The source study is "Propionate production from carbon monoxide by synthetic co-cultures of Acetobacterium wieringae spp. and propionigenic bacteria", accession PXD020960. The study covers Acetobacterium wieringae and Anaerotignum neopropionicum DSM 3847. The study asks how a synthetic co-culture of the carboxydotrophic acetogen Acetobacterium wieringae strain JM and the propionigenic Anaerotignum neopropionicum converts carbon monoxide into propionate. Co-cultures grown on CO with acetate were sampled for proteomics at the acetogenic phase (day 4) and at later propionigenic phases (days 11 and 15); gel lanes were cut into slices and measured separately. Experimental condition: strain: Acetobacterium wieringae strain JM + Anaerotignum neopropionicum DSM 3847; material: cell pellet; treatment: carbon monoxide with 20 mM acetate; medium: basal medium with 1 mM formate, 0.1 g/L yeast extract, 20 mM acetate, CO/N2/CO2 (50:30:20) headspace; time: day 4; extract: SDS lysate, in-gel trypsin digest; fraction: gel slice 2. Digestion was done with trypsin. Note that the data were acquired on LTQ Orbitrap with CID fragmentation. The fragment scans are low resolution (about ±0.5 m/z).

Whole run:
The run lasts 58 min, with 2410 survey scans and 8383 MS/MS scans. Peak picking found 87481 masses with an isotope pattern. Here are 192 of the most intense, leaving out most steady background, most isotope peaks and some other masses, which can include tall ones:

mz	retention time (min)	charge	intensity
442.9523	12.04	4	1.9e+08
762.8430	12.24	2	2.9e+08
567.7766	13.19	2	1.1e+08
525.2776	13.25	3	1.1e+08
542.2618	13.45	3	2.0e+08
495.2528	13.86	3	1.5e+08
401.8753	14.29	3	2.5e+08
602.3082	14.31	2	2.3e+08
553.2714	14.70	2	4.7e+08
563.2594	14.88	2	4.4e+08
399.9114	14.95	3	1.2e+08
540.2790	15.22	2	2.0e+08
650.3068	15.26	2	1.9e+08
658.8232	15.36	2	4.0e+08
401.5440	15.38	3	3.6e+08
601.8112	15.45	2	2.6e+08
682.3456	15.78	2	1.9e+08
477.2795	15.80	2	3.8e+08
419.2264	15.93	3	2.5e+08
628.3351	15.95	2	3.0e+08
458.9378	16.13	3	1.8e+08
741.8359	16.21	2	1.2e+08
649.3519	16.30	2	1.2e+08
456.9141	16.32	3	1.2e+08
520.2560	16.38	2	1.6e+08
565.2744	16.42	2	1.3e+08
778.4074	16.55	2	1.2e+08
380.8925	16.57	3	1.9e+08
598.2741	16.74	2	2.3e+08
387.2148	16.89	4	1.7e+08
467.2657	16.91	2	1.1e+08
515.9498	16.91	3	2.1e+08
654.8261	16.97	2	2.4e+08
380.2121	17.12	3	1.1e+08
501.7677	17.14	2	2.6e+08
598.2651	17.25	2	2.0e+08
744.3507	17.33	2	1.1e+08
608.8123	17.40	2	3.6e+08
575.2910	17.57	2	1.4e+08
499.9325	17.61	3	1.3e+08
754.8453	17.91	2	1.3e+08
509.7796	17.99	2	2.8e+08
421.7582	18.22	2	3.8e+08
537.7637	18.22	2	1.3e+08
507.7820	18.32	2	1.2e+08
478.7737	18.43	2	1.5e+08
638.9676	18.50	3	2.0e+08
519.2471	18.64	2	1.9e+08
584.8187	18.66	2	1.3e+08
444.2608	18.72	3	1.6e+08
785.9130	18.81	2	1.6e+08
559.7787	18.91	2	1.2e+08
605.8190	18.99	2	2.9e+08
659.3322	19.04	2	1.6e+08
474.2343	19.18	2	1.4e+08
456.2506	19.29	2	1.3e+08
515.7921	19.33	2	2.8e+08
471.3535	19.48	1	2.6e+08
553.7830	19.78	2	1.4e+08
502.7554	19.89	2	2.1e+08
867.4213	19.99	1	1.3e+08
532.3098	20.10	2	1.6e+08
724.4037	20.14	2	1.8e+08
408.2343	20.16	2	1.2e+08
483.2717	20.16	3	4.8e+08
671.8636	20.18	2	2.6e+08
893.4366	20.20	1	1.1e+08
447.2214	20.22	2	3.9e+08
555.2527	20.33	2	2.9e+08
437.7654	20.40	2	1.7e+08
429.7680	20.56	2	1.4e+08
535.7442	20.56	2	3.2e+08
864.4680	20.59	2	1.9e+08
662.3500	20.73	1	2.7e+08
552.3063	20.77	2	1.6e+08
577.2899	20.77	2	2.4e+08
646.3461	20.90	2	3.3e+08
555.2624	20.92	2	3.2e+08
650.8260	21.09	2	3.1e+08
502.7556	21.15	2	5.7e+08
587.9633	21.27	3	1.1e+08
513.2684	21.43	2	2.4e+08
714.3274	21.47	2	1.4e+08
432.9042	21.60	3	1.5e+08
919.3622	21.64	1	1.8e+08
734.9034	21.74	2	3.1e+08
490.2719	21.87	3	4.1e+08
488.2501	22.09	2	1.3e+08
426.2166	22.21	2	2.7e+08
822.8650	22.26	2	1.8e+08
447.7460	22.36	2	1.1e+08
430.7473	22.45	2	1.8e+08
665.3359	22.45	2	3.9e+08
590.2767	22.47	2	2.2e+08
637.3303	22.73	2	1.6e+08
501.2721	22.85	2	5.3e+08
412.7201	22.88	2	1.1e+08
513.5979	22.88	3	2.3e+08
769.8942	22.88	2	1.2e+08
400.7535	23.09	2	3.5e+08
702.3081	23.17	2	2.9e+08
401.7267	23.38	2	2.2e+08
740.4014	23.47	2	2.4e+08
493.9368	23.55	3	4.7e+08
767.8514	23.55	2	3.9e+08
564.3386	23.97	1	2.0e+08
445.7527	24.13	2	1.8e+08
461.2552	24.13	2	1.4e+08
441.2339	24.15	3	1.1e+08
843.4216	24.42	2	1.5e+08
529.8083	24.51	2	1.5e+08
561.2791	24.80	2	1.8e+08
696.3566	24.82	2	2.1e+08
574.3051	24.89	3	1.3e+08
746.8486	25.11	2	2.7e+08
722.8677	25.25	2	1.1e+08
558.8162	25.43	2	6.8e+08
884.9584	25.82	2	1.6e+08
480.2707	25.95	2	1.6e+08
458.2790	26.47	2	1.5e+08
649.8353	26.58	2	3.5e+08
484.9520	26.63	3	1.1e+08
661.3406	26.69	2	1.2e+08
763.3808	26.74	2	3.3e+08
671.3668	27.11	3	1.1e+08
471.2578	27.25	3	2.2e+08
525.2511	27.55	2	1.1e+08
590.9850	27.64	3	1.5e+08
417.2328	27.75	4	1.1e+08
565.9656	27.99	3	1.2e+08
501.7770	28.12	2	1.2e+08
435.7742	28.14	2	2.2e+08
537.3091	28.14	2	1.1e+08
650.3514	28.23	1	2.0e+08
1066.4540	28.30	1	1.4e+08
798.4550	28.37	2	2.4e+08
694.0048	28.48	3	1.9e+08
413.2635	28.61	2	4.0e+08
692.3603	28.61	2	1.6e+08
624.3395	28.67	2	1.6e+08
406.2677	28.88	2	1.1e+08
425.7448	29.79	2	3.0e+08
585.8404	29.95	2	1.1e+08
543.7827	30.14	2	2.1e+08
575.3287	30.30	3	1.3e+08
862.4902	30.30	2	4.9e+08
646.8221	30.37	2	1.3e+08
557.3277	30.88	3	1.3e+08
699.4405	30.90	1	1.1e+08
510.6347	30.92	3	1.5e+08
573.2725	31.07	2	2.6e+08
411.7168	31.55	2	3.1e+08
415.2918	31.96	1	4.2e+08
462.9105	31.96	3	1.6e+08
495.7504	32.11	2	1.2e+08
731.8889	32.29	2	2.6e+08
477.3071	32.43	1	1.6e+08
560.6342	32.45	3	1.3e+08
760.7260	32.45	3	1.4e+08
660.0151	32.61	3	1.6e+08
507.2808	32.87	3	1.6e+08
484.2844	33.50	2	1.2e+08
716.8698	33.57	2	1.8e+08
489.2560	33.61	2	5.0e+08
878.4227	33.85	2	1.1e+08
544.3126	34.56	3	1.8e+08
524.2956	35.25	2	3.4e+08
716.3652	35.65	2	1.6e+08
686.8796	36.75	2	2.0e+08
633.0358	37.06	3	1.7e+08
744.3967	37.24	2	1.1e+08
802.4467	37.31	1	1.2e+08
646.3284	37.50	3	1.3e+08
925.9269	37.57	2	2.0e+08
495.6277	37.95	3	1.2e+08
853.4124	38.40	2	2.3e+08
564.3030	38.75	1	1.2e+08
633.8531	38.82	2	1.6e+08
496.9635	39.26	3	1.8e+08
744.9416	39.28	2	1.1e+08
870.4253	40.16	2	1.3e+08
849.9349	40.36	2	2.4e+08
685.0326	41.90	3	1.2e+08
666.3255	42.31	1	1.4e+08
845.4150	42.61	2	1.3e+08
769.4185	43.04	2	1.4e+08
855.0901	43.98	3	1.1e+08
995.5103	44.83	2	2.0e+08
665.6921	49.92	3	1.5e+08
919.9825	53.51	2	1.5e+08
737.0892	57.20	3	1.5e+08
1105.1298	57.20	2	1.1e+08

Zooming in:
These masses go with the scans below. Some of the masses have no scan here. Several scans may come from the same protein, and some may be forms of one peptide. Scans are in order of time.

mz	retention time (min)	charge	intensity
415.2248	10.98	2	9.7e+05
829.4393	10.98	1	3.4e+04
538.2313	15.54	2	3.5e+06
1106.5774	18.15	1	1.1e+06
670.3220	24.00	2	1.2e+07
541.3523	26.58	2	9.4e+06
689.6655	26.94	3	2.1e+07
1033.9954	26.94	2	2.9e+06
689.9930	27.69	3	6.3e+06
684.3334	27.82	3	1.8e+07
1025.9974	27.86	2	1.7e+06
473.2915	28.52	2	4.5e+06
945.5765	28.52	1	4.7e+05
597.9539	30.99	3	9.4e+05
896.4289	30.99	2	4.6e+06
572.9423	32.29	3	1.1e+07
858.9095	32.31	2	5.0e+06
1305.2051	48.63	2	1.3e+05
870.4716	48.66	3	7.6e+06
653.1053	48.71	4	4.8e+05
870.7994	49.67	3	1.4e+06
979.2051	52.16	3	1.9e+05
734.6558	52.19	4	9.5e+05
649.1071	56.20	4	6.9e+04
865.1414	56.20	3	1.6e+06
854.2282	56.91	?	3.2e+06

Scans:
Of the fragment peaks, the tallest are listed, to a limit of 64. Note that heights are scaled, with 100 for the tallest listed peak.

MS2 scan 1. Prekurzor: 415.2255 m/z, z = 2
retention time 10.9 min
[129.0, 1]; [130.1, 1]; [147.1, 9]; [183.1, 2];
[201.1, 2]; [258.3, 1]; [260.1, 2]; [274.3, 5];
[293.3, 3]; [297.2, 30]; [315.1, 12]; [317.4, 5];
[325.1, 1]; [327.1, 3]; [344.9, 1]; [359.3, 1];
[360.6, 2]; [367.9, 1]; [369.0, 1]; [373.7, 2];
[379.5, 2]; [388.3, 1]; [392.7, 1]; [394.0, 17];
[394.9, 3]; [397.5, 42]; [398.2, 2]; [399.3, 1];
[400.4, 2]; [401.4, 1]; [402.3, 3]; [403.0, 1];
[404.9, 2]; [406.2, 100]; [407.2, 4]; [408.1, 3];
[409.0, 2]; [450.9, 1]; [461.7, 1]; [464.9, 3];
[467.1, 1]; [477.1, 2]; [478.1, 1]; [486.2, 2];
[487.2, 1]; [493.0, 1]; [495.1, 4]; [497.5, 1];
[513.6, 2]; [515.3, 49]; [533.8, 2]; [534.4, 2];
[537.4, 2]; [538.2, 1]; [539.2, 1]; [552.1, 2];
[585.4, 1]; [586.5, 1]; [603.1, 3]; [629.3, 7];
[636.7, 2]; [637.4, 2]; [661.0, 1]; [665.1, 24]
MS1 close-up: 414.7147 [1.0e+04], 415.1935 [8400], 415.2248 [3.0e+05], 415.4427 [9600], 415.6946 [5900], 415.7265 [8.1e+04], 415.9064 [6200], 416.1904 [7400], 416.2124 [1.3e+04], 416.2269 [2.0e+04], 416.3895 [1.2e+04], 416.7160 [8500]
Proposed sequence: EANPTGIK
Assignment confidence: high, 99%
What each peak is: 147.1 [y1], 183.1 [b2-H2O], 260.1 [y2], 297.2 [b3-H2O], 315.1 [b3], 406.2 [precursor-H2O 2+], 495.1 [b5-H2O], 515.3 [y5], 552.1 [b6-H2O], 629.3 [y6]

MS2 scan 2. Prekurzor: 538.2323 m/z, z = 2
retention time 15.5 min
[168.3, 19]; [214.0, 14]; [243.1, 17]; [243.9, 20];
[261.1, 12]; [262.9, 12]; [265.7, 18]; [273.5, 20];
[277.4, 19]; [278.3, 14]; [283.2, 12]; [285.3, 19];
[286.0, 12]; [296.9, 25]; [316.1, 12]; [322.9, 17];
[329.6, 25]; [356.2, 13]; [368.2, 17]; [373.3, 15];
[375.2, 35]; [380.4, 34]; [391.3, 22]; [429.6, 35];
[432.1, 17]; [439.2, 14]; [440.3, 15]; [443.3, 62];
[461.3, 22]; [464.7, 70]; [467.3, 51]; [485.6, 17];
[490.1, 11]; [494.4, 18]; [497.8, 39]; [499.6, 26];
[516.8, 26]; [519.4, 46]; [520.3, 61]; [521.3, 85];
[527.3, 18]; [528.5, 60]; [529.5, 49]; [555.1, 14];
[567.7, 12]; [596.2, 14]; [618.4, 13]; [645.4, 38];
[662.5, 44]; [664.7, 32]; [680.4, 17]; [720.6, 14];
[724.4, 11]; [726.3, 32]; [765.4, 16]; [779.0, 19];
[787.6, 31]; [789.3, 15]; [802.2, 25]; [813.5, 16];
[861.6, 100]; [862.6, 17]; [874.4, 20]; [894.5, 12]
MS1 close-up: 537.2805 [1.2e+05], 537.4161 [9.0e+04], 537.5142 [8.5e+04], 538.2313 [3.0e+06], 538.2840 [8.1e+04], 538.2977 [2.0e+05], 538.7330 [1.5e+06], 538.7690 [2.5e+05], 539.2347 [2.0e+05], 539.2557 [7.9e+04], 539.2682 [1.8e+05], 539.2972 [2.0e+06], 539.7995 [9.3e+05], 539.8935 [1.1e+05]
Proposed sequence: VDDKYSADY
Assignment confidence: low, 45%
What each peak is: 296.9 [y2], 368.2 [y3], 779.0 [b7]

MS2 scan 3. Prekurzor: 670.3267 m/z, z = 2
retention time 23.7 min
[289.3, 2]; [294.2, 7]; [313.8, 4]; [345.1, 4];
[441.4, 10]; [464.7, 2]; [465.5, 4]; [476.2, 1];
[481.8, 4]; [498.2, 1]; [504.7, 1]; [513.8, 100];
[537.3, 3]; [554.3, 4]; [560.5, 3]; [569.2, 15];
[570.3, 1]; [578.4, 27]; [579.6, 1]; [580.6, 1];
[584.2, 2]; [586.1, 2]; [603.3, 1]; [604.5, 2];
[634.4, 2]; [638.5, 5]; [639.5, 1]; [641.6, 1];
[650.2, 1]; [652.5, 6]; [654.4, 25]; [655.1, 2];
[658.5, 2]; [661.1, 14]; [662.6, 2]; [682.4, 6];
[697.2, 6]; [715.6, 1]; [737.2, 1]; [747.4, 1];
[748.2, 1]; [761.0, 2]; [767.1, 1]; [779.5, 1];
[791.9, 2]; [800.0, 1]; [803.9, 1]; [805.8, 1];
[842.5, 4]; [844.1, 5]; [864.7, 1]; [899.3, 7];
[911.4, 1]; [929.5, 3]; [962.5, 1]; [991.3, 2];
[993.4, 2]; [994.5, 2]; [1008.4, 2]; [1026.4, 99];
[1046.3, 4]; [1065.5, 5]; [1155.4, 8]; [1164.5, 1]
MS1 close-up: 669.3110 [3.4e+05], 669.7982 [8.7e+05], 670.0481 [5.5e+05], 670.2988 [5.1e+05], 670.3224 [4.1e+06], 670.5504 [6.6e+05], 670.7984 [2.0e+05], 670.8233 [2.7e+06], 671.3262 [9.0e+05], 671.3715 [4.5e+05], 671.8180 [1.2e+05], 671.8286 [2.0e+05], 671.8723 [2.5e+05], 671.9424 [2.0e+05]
Proposed sequence: ALEPSC(cam)QIM(ox)FK
Assignment confidence: high, 99%
What each peak is: 294.2 [y2], 441.4 [y3], 465.5 [y7 2+], 513.8 [y8 2+], 537.3 [y4-NH3], 554.3 [y4], 569.2 [y9-H2O 2+], 578.4 [y9 2+], 661.1 [precursor-H2O 2+], 682.4 [y5], 842.5 [y6], 899.3 [b8], 929.5 [y7], 1026.4 [y8], 1046.3 [b9], 1155.4 [y9]

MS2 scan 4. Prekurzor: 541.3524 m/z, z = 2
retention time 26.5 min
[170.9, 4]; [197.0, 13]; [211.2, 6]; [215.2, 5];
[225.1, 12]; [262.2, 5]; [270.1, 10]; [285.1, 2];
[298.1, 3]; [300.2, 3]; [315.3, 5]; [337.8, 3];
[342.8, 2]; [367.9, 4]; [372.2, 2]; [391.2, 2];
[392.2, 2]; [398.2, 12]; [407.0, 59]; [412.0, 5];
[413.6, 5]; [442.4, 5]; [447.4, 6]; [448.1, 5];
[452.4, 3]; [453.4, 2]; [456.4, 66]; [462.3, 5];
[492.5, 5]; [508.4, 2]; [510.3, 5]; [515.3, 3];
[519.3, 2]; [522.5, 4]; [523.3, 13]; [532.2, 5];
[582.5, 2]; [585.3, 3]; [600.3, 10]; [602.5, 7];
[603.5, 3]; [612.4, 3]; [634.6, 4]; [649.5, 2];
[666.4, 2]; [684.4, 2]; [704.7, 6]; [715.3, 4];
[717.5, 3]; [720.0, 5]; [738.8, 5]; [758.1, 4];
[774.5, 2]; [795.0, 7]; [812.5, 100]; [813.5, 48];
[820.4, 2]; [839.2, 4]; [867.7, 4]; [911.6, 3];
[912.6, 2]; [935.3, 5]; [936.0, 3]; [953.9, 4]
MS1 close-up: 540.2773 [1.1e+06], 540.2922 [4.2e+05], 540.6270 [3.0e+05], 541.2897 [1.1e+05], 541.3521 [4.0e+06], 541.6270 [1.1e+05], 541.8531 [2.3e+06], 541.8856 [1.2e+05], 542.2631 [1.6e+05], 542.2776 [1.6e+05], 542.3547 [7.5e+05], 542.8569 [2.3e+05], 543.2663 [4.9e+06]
Proposed sequence: GIVPILKVDK
Assignment confidence: fairly high, 85%
What each peak is: 262.2 [y2], 270.1 [b3], 398.2 [y7-H2O 2+ or y7-NH3 2+], 407.0 [y7 2+], 456.4 [y8 2+], 462.3 [b5-H2O], 602.5 [y5], 603.5 [y5 isotope], 812.5 [y7], 813.5 [y7 isotope], 911.6 [y8], 912.6 [y8 isotope]

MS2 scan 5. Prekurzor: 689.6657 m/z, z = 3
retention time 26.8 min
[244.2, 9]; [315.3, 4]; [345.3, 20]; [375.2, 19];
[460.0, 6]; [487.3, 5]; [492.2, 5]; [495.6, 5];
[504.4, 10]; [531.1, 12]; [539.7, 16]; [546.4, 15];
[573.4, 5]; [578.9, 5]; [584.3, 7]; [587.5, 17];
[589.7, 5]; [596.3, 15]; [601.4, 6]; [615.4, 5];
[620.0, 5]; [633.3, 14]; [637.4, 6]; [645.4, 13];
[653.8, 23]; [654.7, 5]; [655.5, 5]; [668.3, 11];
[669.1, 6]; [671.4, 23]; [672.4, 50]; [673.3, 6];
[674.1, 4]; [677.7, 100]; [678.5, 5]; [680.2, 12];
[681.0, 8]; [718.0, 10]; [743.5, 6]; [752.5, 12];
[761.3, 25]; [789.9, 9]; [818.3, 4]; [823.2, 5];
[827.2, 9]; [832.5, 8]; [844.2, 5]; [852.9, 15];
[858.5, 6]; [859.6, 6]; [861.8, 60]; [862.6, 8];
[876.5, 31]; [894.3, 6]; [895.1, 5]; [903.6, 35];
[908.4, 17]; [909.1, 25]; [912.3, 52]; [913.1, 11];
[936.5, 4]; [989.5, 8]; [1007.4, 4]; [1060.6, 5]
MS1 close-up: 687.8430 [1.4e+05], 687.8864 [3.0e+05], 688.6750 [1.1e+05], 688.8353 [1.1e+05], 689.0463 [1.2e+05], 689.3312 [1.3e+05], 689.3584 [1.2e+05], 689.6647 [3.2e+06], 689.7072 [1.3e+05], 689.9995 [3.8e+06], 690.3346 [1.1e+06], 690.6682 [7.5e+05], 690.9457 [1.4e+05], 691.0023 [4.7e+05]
Proposed sequence: M(ox)KNDNGFIAALDQSGGSTPK
Assignment confidence: high, 99%
What each peak is: 244.2 [y2], 345.3 [y3], 487.3 [b4-H2O], 504.4 [b9 2+], 531.1 [y11 2+ or b10-H2O 2+], 539.7 [b10 2+], 546.4 [y6], 587.5 [b11-H2O 2+], 596.3 [b11 2+], 601.4 [b5-H2O], 615.4 [y7-H2O], 633.3 [y7], 653.8 [b12 2+], 718.0 [b13 2+], 743.5 [y8-H2O], 752.5 [b14-H2O 2+], 761.3 [b14 2+ or y8], 789.9 [b15 2+], 852.9 [b17-H2O 2+], 858.5 [y9-H2O], 861.8 [b17 2+], 876.5 [y9], 903.6 [b18-H2O 2+], 912.3 [b18 2+], 936.5 [b8]

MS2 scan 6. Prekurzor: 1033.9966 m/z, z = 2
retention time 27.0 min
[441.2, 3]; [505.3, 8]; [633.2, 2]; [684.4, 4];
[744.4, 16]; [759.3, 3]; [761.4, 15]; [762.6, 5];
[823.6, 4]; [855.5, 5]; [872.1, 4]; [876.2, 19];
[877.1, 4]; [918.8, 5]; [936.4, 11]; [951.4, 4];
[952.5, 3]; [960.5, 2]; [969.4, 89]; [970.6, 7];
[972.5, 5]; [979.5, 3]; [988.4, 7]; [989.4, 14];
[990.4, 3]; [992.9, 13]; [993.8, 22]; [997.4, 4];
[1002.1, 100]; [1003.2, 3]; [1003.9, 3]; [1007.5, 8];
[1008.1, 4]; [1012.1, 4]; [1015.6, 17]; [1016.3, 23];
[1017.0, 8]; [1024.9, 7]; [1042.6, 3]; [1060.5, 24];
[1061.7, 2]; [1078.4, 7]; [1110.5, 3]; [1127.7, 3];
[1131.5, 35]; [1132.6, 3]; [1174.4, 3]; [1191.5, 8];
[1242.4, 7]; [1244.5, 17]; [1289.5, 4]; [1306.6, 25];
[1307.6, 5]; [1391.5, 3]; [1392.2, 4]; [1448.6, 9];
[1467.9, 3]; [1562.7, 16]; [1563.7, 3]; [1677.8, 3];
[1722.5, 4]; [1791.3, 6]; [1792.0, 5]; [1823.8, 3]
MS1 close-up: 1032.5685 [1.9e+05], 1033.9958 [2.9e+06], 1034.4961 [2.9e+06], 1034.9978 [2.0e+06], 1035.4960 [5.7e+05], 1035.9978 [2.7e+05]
The same neutral mass as scan 5, in a different charge state and at about the same time. Recurring here: scan 5's b8, y7 and y9.
Proposed sequence: M(ox)KNDNGFIAALDQSGGSTPK
Assignment confidence: high, 99%
What each peak is: 505.3 [b4], 633.2 [y7], 744.4 [y8-NH3], 761.4 [y8], 876.2 [y9], 877.1 [y9 isotope], 936.4 [b8], 960.5 [y19 2+], 972.5 [y10-NH3], 979.5 [a9], 989.4 [y10 or b9-H2O], 1007.5 [b9], 1024.9 [precursor-H2O 2+], 1042.6 [y11-H2O], 1060.5 [y11], 1078.4 [b10], 1131.5 [y12], 1132.6 [y12 isotope], 1174.4 [b11-NH3], 1191.5 [b11], 1244.5 [y13], 1289.5 [b12-NH3], 1306.6 [b12], 1307.6 [b12 isotope], 1391.5 [y14], 1448.6 [y15], 1562.7 [y16], 1563.7 [y16 isotope], 1677.8 [y17], 1722.5 [b17], 1792.0 [y18], 1823.8 [b18]

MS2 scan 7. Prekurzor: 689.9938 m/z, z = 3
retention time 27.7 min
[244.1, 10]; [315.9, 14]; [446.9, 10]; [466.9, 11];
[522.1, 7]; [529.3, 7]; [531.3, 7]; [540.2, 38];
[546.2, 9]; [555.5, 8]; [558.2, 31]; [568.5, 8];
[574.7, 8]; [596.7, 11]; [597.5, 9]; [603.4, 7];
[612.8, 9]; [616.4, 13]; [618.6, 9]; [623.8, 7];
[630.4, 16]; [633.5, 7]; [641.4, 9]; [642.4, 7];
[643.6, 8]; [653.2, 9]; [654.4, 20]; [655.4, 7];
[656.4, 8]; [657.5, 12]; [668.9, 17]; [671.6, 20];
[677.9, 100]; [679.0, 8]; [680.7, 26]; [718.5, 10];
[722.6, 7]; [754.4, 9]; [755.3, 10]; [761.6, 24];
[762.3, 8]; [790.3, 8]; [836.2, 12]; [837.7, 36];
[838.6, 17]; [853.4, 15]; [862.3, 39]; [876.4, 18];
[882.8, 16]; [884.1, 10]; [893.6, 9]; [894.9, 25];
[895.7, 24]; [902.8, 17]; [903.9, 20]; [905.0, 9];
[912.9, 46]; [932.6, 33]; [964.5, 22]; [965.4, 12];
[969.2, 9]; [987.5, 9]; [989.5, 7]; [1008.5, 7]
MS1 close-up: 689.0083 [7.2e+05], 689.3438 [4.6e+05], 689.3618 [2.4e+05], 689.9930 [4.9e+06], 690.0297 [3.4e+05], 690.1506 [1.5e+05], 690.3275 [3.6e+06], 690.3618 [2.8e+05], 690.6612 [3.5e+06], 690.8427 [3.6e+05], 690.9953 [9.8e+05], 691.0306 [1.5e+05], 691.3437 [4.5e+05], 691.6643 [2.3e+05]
Compared with scan 5, this peptide measures about 0.98 Da heavier. Recurring here: that scan's b11 2+, b13 2+, b15 2+, b17 2+, y2, y6, y7 and y9.
Proposed sequence: M(ox)KNDN(deam)GFIAALDQSGGSTPK
Assignment confidence: medium, 70%
Also possible: M(ox)KN(deam)DNGFIAALDQSGGSTPK [very low, 15%]
What each peak is under the best match: 244.1 [y2], 529.3 [y6-NH3], 540.2 [b10 2+], 546.2 [y6], 596.7 [b11 2+], 616.4 [y7-NH3], 633.5 [y7], 654.4 [b12 2+], 718.5 [b13 2+], 790.3 [b15 2+], 862.3 [b17 2+], 876.4 [y9], 912.9 [b18 2+], 989.5 [y10], 1008.5 [b9]

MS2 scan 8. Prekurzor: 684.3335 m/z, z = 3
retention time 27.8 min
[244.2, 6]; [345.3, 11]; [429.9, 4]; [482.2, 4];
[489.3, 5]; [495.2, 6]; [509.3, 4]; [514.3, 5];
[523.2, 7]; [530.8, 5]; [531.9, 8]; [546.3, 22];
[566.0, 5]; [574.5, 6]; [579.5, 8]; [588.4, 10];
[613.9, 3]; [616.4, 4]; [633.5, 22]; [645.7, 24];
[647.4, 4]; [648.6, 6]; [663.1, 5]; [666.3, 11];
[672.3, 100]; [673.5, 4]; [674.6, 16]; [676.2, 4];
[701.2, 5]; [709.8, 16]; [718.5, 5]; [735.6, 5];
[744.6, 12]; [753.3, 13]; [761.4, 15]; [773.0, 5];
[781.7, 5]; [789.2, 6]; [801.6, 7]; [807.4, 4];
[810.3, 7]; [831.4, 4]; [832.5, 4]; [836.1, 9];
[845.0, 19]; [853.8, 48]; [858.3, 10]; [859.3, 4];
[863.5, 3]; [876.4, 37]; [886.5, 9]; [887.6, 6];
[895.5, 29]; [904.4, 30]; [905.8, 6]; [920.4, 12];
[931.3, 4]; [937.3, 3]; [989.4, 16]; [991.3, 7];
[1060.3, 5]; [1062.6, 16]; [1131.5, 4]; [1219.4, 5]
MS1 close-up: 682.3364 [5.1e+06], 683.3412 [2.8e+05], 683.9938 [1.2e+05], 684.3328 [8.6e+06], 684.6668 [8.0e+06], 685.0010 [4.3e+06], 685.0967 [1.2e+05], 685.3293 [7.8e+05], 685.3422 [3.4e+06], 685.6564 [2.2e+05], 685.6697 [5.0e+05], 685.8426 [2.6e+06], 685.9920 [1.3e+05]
Compared with scan 5, the neutral mass is about 16.00 Da lighter. The peaks in common include scan 5's y2, y3, y6, y7 and y9. Moved by the same mass, divided by the ion's charge: scan 5's b8 to 920.4, b10 2+ to 531.9, b11 2+ to 588.4, b12 2+ to 645.7, b13 2+ to 709.8.
Proposed sequence: MKNDNGFIAALDQSGGSTPK
Assignment confidence: high, 99%
What each peak is: 244.2 [y2], 345.3 [y3], 495.2 [y10 2+], 530.8 [y11 2+], 531.9 [b10 2+], 546.3 [y6], 588.4 [b11 2+], 616.4 [y7-NH3], 633.5 [y7], 645.7 [b12 2+], 709.8 [b13 2+], 744.6 [b14-H2O 2+], 753.3 [b14 2+], 761.4 [y8], 807.4 [b7], 810.3 [b16 2+], 845.0 [b17-H2O 2+], 853.8 [b17 2+], 858.3 [y9-H2O], 859.3 [y9-H2O isotope], 876.4 [y9], 895.5 [b18-H2O 2+], 904.4 [b18 2+], 920.4 [b8], 989.4 [y10], 1062.6 [b10], 1131.5 [y12]

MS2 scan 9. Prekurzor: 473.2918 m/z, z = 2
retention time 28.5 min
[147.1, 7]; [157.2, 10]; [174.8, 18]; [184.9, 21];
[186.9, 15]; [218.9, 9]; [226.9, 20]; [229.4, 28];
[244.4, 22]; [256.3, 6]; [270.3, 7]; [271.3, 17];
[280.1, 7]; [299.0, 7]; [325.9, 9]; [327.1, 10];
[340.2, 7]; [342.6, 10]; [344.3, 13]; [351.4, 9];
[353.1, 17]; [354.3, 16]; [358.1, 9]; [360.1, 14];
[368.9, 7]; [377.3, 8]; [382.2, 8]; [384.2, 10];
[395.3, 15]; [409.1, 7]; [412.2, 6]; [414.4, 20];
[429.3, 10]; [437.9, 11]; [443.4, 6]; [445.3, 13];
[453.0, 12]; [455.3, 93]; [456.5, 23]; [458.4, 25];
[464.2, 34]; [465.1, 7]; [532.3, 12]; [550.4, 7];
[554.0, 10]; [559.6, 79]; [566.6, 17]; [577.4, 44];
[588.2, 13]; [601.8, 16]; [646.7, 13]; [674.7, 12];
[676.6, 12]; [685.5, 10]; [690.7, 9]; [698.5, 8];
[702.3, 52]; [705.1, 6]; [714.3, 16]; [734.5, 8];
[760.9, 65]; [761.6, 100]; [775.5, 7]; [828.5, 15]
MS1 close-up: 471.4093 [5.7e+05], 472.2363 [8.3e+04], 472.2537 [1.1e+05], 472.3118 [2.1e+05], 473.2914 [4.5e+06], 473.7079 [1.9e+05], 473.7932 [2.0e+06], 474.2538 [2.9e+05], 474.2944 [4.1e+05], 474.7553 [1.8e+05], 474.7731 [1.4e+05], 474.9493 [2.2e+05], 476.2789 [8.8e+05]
Proposed sequence: ALAIYGIPK
Assignment confidence: high, 99%
What each peak is: 147.1 [y1], 157.2 [a2], 256.3 [b3], 340.2 [y3-NH3], 351.4 [b4-H2O], 414.4 [y4], 437.9 [y8 2+], 464.2 [precursor-H2O 2+], 532.3 [b5], 577.4 [y5], 702.3 [b7], 761.6 [y7]

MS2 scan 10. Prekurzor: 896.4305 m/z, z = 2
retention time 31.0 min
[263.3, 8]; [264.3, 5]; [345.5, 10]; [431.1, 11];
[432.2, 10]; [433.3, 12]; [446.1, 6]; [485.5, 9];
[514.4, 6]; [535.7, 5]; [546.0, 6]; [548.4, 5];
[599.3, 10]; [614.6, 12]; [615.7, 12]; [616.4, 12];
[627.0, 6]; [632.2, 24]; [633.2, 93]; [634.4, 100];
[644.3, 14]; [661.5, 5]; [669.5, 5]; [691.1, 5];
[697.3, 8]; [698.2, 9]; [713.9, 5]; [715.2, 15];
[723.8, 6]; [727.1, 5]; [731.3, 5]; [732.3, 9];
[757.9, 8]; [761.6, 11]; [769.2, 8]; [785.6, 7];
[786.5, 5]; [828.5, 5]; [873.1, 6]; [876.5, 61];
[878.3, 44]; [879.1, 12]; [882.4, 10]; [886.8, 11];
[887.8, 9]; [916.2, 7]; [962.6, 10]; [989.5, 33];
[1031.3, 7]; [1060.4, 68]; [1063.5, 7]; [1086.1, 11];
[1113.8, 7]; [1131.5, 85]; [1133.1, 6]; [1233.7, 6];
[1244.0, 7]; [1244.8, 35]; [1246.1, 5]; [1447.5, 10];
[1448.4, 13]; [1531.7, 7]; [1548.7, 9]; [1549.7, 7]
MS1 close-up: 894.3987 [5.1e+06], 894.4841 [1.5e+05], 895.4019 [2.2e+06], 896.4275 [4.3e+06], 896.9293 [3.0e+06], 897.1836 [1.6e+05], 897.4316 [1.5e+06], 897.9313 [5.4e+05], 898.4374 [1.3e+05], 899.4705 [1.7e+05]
Compared with scan 8, the neutral mass is about 259.13 Da lighter. Recurring here: that scan's y3, y7, y8, y9, y10 and y12. Shifted by that mass: that scan's b7 to 548.4 (b5 here), b8 to 661.5 (b6 here).
Proposed sequence: NDNGFIAALDQSGGSTPK
Assignment confidence: high, 99%
What each peak is: 345.5 [y3], 548.4 [b5], 616.4 [y7-NH3], 633.2 [y7], 644.3 [b6-NH3], 661.5 [b6], 715.2 [b7-NH3], 732.3 [b7], 761.6 [y8], 876.5 [y9], 989.5 [y10], 1031.3 [b10], 1060.4 [y11], 1131.5 [y12], 1244.8 [y13], 1447.5 [b15], 1531.7 [b16-NH3], 1548.7 [b16], 1549.7 [b16 isotope]

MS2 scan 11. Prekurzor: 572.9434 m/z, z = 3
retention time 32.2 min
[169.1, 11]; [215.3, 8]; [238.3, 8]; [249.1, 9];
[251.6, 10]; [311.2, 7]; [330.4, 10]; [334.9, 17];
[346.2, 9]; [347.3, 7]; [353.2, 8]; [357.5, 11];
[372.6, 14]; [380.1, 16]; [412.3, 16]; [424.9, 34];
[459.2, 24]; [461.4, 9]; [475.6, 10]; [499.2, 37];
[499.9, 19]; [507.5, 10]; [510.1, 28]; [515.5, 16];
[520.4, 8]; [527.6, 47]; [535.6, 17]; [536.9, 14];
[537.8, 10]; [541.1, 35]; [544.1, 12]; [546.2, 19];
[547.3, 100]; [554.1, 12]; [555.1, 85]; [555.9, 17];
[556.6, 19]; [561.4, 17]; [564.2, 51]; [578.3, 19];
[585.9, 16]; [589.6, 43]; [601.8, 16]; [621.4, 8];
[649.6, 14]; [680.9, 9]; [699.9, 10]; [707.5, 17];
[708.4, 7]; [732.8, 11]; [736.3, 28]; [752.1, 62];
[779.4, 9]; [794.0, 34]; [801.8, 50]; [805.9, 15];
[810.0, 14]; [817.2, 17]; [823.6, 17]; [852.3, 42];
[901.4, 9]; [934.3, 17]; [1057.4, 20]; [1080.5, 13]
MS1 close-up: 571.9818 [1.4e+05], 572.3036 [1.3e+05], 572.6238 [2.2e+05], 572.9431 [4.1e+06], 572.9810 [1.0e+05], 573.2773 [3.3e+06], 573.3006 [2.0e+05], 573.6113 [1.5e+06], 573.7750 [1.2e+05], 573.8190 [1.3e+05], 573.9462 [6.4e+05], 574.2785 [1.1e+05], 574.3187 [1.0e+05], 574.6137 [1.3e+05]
Proposed sequence: VDDKYSADYLWDVK
Assignment confidence: high, 99%
What each peak is: 215.3 [b2], 311.2 [b5 2+], 412.3 [y6 2+], 520.4 [b9-H2O 2+], 547.3 [y4], 585.9 [b10 2+], 621.4 [b5], 736.3 [b12 2+], 752.1 [y12 2+], 779.4 [b7], 823.6 [y6], 1057.4 [b9]

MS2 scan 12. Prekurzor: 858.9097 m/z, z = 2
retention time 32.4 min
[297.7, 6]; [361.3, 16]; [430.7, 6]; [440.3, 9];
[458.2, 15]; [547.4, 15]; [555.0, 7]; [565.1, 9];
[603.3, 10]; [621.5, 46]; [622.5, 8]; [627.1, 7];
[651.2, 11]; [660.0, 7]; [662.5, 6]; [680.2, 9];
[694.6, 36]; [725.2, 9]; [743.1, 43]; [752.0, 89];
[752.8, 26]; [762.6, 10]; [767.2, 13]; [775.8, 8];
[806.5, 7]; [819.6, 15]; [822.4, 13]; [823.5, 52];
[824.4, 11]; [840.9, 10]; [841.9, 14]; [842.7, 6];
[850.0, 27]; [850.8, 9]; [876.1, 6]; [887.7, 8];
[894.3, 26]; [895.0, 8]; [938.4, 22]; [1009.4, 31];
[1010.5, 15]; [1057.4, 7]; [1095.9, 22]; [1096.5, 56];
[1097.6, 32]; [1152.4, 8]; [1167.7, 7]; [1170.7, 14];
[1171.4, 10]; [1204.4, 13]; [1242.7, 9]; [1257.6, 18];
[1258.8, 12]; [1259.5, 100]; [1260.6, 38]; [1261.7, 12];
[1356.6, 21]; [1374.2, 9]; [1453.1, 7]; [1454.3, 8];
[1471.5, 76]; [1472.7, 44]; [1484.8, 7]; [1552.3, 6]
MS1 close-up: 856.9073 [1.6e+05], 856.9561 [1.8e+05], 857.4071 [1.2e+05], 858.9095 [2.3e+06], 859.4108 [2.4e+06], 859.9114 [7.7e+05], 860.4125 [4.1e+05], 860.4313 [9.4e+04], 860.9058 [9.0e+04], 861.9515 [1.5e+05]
Same neutral mass as scan 11, at another charge and at about the same time. The peaks in common include scan 11's b5, b9, y4, y6 and y12 2+.
Proposed sequence: VDDKYSADYLWDVK
Assignment confidence: high, 99%
What each peak is: 361.3 [y3], 440.3 [b4-H2O], 458.2 [b4], 547.4 [y4], 603.3 [b5-H2O], 621.5 [b5], 622.5 [b5 isotope], 680.2 [a6], 694.6 [y11 2+], 743.1 [y12-H2O 2+], 752.0 [y12 2+], 806.5 [y6-NH3], 823.5 [y6], 824.4 [y6 isotope], 850.0 [precursor-H2O 2+], 894.3 [b8], 938.4 [y7], 1009.4 [y8], 1010.5 [y8 isotope], 1057.4 [b9], 1096.5 [y9], 1097.6 [y9 isotope], 1152.4 [b10-H2O], 1170.7 [b10], 1242.7 [y10-NH3], 1259.5 [y10], 1260.6 [y10 isotope], 1356.6 [b11], 1471.5 [b12], 1484.8 [y12-H2O]

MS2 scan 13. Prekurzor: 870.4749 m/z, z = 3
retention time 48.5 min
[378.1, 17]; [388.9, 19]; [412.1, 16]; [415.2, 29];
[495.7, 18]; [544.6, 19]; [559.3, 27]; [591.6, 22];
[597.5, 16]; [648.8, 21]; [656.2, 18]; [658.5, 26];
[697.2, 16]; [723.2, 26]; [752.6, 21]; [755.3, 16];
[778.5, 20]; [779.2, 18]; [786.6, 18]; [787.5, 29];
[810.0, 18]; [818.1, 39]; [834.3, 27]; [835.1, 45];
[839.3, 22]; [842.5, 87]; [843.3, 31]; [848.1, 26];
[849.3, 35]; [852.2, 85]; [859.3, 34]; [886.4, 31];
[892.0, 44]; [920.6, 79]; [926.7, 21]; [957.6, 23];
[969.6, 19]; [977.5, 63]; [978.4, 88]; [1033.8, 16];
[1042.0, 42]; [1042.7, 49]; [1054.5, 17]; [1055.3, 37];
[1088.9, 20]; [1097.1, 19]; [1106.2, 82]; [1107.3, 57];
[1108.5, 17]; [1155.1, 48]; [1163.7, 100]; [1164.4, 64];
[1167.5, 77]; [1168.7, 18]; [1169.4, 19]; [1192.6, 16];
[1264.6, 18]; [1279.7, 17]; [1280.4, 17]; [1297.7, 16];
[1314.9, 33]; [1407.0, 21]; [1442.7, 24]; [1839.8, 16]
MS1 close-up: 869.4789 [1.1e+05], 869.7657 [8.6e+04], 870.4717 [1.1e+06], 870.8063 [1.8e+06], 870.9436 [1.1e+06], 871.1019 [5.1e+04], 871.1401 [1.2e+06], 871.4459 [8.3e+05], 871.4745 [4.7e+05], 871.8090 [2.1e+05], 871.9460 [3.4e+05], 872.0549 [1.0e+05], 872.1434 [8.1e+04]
Proposed sequence: GLLDQENGVQLM(ox)KPIADLDALLAR
Assignment confidence: high, 99%
What each peak is: 648.8 [y12 2+ or b12-H2O 2+], 656.2 [b6], 658.5 [y6], 778.5 [y14 2+], 818.1 [b15-H2O 2+], 842.5 [y15 2+], 886.4 [y8], 892.0 [y16 2+], 920.6 [y17 2+], 957.6 [y9], 977.5 [y18 2+], 1042.0 [y19 2+], 1054.5 [b10], 1097.1 [y20-H2O 2+], 1106.2 [y20 2+], 1163.7 [y21 2+], 1167.5 [y11 or b11], 1442.7 [b13 or y13], 1839.8 [y17]

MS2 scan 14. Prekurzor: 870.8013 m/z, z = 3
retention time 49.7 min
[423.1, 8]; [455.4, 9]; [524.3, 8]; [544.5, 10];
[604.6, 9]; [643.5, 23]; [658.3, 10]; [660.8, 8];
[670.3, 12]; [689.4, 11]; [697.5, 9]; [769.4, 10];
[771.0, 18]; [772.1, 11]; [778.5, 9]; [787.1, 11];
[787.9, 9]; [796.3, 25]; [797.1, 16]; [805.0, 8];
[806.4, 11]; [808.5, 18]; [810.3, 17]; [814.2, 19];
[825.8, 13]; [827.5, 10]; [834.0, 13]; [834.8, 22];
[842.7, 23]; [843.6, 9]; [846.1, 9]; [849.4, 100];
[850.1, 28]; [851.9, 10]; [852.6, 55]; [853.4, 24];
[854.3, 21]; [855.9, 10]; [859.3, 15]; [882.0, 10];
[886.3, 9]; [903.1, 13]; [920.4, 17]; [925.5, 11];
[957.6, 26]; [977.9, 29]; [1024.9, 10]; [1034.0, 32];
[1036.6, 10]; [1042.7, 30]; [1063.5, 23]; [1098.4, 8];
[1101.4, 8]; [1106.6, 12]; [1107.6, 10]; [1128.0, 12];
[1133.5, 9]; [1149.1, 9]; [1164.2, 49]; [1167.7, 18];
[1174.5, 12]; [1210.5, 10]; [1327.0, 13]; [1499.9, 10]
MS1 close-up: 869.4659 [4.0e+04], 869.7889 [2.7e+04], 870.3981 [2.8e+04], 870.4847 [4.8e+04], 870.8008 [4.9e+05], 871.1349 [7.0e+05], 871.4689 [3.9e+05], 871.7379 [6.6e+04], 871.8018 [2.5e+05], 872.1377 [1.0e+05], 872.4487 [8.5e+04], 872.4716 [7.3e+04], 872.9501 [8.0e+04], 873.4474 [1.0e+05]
Relative to scan 13, the neutral mass is about 0.98 Da heavier. The peaks in common include that scan's y6, y8, y9, y14 2+, y15 2+, y18 2+, y20 2+ and y21 2+.
Proposed sequence: GLLDQEN(deam)GVQLM(ox)KPIADLDALLAR
Assignment confidence: fairly high, 95%
What each peak is: 658.3 [y6], 778.5 [y14 2+], 810.3 [b8-H2O], 814.2 [y22 3+], 827.5 [b15 2+], 842.7 [y15 2+], 851.9 [y23 3+], 886.3 [y8], 920.4 [b17 2+ or y17 2+], 957.6 [y9], 977.9 [y18 2+], 1042.7 [y19 2+], 1106.6 [y20 2+], 1164.2 [y21 2+], 1167.7 [y11]

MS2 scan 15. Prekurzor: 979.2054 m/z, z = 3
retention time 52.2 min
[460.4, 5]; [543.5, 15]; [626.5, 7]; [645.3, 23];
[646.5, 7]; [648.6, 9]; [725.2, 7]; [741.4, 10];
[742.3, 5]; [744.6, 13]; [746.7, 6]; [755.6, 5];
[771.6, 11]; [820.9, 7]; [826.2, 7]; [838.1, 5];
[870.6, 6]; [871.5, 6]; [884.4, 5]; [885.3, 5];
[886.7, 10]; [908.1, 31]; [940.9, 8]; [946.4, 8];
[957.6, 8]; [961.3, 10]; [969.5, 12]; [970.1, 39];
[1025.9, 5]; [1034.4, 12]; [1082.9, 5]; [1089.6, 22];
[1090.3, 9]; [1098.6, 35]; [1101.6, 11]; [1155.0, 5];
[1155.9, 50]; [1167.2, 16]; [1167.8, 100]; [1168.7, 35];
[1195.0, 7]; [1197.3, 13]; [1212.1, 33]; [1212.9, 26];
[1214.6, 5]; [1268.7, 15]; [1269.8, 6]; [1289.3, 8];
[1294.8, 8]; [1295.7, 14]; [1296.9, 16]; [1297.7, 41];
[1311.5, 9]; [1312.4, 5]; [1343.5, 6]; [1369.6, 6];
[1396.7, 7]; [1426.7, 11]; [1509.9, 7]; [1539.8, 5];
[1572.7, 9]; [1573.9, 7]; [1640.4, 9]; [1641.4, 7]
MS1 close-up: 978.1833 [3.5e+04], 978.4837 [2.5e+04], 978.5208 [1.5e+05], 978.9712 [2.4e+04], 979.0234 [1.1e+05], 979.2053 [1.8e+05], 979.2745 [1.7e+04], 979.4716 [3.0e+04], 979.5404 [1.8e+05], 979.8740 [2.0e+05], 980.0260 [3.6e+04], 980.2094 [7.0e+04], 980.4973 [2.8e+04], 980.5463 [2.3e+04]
Compared with scan 14, the neutral mass is about 325.21 Da heavier. Shared peaks include scan 14's y8, y9 and y11.
Proposed sequence: VDKGLLDQENGVQLMKPIADLDALLAR
Assignment confidence: high, 99%
What each peak is: 543.5 [y5], 626.5 [b6], 648.6 [y12 2+], 741.4 [b7], 742.3 [b7 isotope], 755.6 [b14 2+], 771.6 [y7], 820.9 [b15 2+], 884.4 [y16 2+], 886.7 [y8], 908.1 [y25 3+], 957.6 [y9], 969.5 [y18 2+], 1034.4 [y19 2+], 1098.6 [y20 2+], 1155.9 [y21 2+], 1167.8 [y11], 1168.7 [y11 isotope], 1197.3 [b22 2+], 1212.1 [y22 2+], 1268.7 [b12 or y23 2+], 1289.3 [b24 2+], 1295.7 [y12], 1297.7 [y24 2+], 1396.7 [b13], 1426.7 [y13], 1509.9 [b14], 1539.8 [y14]

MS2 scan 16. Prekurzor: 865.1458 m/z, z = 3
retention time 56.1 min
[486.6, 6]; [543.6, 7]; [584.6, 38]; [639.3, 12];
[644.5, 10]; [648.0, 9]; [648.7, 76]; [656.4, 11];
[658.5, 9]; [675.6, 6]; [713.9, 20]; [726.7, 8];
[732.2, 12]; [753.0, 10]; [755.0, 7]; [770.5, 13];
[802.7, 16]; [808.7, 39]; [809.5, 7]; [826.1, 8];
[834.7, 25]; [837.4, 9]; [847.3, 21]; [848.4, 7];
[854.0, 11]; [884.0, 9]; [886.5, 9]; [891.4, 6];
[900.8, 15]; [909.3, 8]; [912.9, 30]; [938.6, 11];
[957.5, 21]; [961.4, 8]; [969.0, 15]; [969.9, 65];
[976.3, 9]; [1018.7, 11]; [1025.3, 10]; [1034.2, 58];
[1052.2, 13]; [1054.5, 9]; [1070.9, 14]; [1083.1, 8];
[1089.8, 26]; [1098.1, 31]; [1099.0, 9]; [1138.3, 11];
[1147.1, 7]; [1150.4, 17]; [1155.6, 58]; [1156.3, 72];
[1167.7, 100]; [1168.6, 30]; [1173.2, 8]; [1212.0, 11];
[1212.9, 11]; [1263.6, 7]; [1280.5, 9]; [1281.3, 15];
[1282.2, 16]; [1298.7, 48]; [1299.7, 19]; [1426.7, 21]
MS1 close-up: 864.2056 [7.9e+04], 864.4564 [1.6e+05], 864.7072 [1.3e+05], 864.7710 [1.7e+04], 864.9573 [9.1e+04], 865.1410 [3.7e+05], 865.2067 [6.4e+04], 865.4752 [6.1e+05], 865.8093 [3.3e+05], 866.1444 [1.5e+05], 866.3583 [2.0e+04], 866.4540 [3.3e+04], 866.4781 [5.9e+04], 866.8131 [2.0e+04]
Against scan 13, the neutral mass is about 15.99 Da lighter. The peaks in common include that scan's b6, b10, y6, y8 and y9. Moved by the same mass, divided by the ion's charge: that scan's y15 2+ to 834.7, y16 2+ to 884.0, y17 2+ to 912.9, y18 2+ to 969.9, y19 2+ to 1034.2.
Proposed sequence: GLLDQENGVQLMKPIADLDALLAR
Assignment confidence: fairly high, 90%
What each peak is: 584.6 [y11 2+ or b11 2+], 639.3 [b6-NH3 or y12-H2O 2+], 648.7 [y12 2+], 656.4 [b6], 658.5 [y6], 713.9 [y13 2+ or b13 2+], 770.5 [y14 2+ or b7], 808.7 [y22 3+], 834.7 [y15 2+], 884.0 [y16 2+], 886.5 [y8], 912.9 [y17 2+], 957.5 [y9], 969.9 [y18 2+], 1034.2 [y19 2+], 1054.5 [b10], 1098.1 [y20 2+], 1155.6 [y21 2+], 1167.7 [y11], 1168.6 [y11 isotope], 1212.0 [y22 2+], 1298.7 [b12], 1299.7 [b12 isotope], 1426.7 [b13 or y13]

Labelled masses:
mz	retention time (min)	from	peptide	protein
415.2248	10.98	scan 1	EANPTGIK	fructose-bisphosphate aldolase (A0ABY6HDV0)
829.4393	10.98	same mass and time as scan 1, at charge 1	EANPTGIK	fructose-bisphosphate aldolase (A0ABY6HDV0)
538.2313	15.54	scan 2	VDDKYSADY (only a guess)	fructose-bisphosphate aldolase (A0ABY6HDV0), if the peptide is right
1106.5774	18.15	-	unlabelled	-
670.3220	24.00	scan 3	ALEPSC(cam)QIM(ox)FK	fructose-bisphosphate aldolase (A0ABY6HDV0)
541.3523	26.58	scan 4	GIVPILKVDK	fructose-bisphosphate aldolase (A0ABY6HDV0)
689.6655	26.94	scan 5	M(ox)KNDNGFIAALDQSGGSTPK	fructose-bisphosphate aldolase (A0ABY6HDV0)
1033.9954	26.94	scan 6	M(ox)KNDNGFIAALDQSGGSTPK	fructose-bisphosphate aldolase (A0ABY6HDV0)
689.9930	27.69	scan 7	M(ox)KNDN(deam)GFIAALDQSGGSTPK (site uncertain)	fructose-bisphosphate aldolase (A0ABY6HDV0)
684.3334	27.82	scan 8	MKNDNGFIAALDQSGGSTPK	fructose-bisphosphate aldolase (A0ABY6HDV0)
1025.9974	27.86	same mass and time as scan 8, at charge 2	MKNDNGFIAALDQSGGSTPK	fructose-bisphosphate aldolase (A0ABY6HDV0)
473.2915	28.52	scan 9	ALAIYGIPK	fructose-bisphosphate aldolase (A0ABY6HDV0)
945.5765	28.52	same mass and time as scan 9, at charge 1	ALAIYGIPK	fructose-bisphosphate aldolase (A0ABY6HDV0)
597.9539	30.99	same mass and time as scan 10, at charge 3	NDNGFIAALDQSGGSTPK	fructose-bisphosphate aldolase (A0ABY6HDV0)
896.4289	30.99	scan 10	NDNGFIAALDQSGGSTPK	fructose-bisphosphate aldolase (A0ABY6HDV0)
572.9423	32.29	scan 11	VDDKYSADYLWDVK	fructose-bisphosphate aldolase (A0ABY6HDV0)
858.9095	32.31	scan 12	VDDKYSADYLWDVK	fructose-bisphosphate aldolase (A0ABY6HDV0)
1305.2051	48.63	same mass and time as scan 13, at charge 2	GLLDQENGVQLM(ox)KPIADLDALLAR	fructose-bisphosphate aldolase (A0ABY6HDV0)
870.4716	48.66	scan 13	GLLDQENGVQLM(ox)KPIADLDALLAR	fructose-bisphosphate aldolase (A0ABY6HDV0)
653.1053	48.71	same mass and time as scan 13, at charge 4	GLLDQENGVQLM(ox)KPIADLDALLAR	fructose-bisphosphate aldolase (A0ABY6HDV0)
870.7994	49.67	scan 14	GLLDQEN(deam)GVQLM(ox)KPIADLDALLAR	fructose-bisphosphate aldolase (A0ABY6HDV0)
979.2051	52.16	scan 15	VDKGLLDQENGVQLMKPIADLDALLAR	fructose-bisphosphate aldolase (A0ABY6HDV0)
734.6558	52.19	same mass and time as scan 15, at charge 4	VDKGLLDQENGVQLMKPIADLDALLAR	fructose-bisphosphate aldolase (A0ABY6HDV0)
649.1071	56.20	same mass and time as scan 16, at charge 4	GLLDQENGVQLMKPIADLDALLAR	fructose-bisphosphate aldolase (A0ABY6HDV0)
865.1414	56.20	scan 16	GLLDQENGVQLMKPIADLDALLAR	fructose-bisphosphate aldolase (A0ABY6HDV0)
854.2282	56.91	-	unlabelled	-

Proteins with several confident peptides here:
- Scans 1, 3, 4, 5, 6, 7, 8, 9, 10, 11, 12, 13, 14, 15 and 16: 9 peptides of fructose-bisphosphate aldolase (LNN31_18115, A0ABY6HDV0). These scans cover residues 9-37, 82-129, 146-153 and 203-213 of its 295 residues. Scan 2 may belong here too.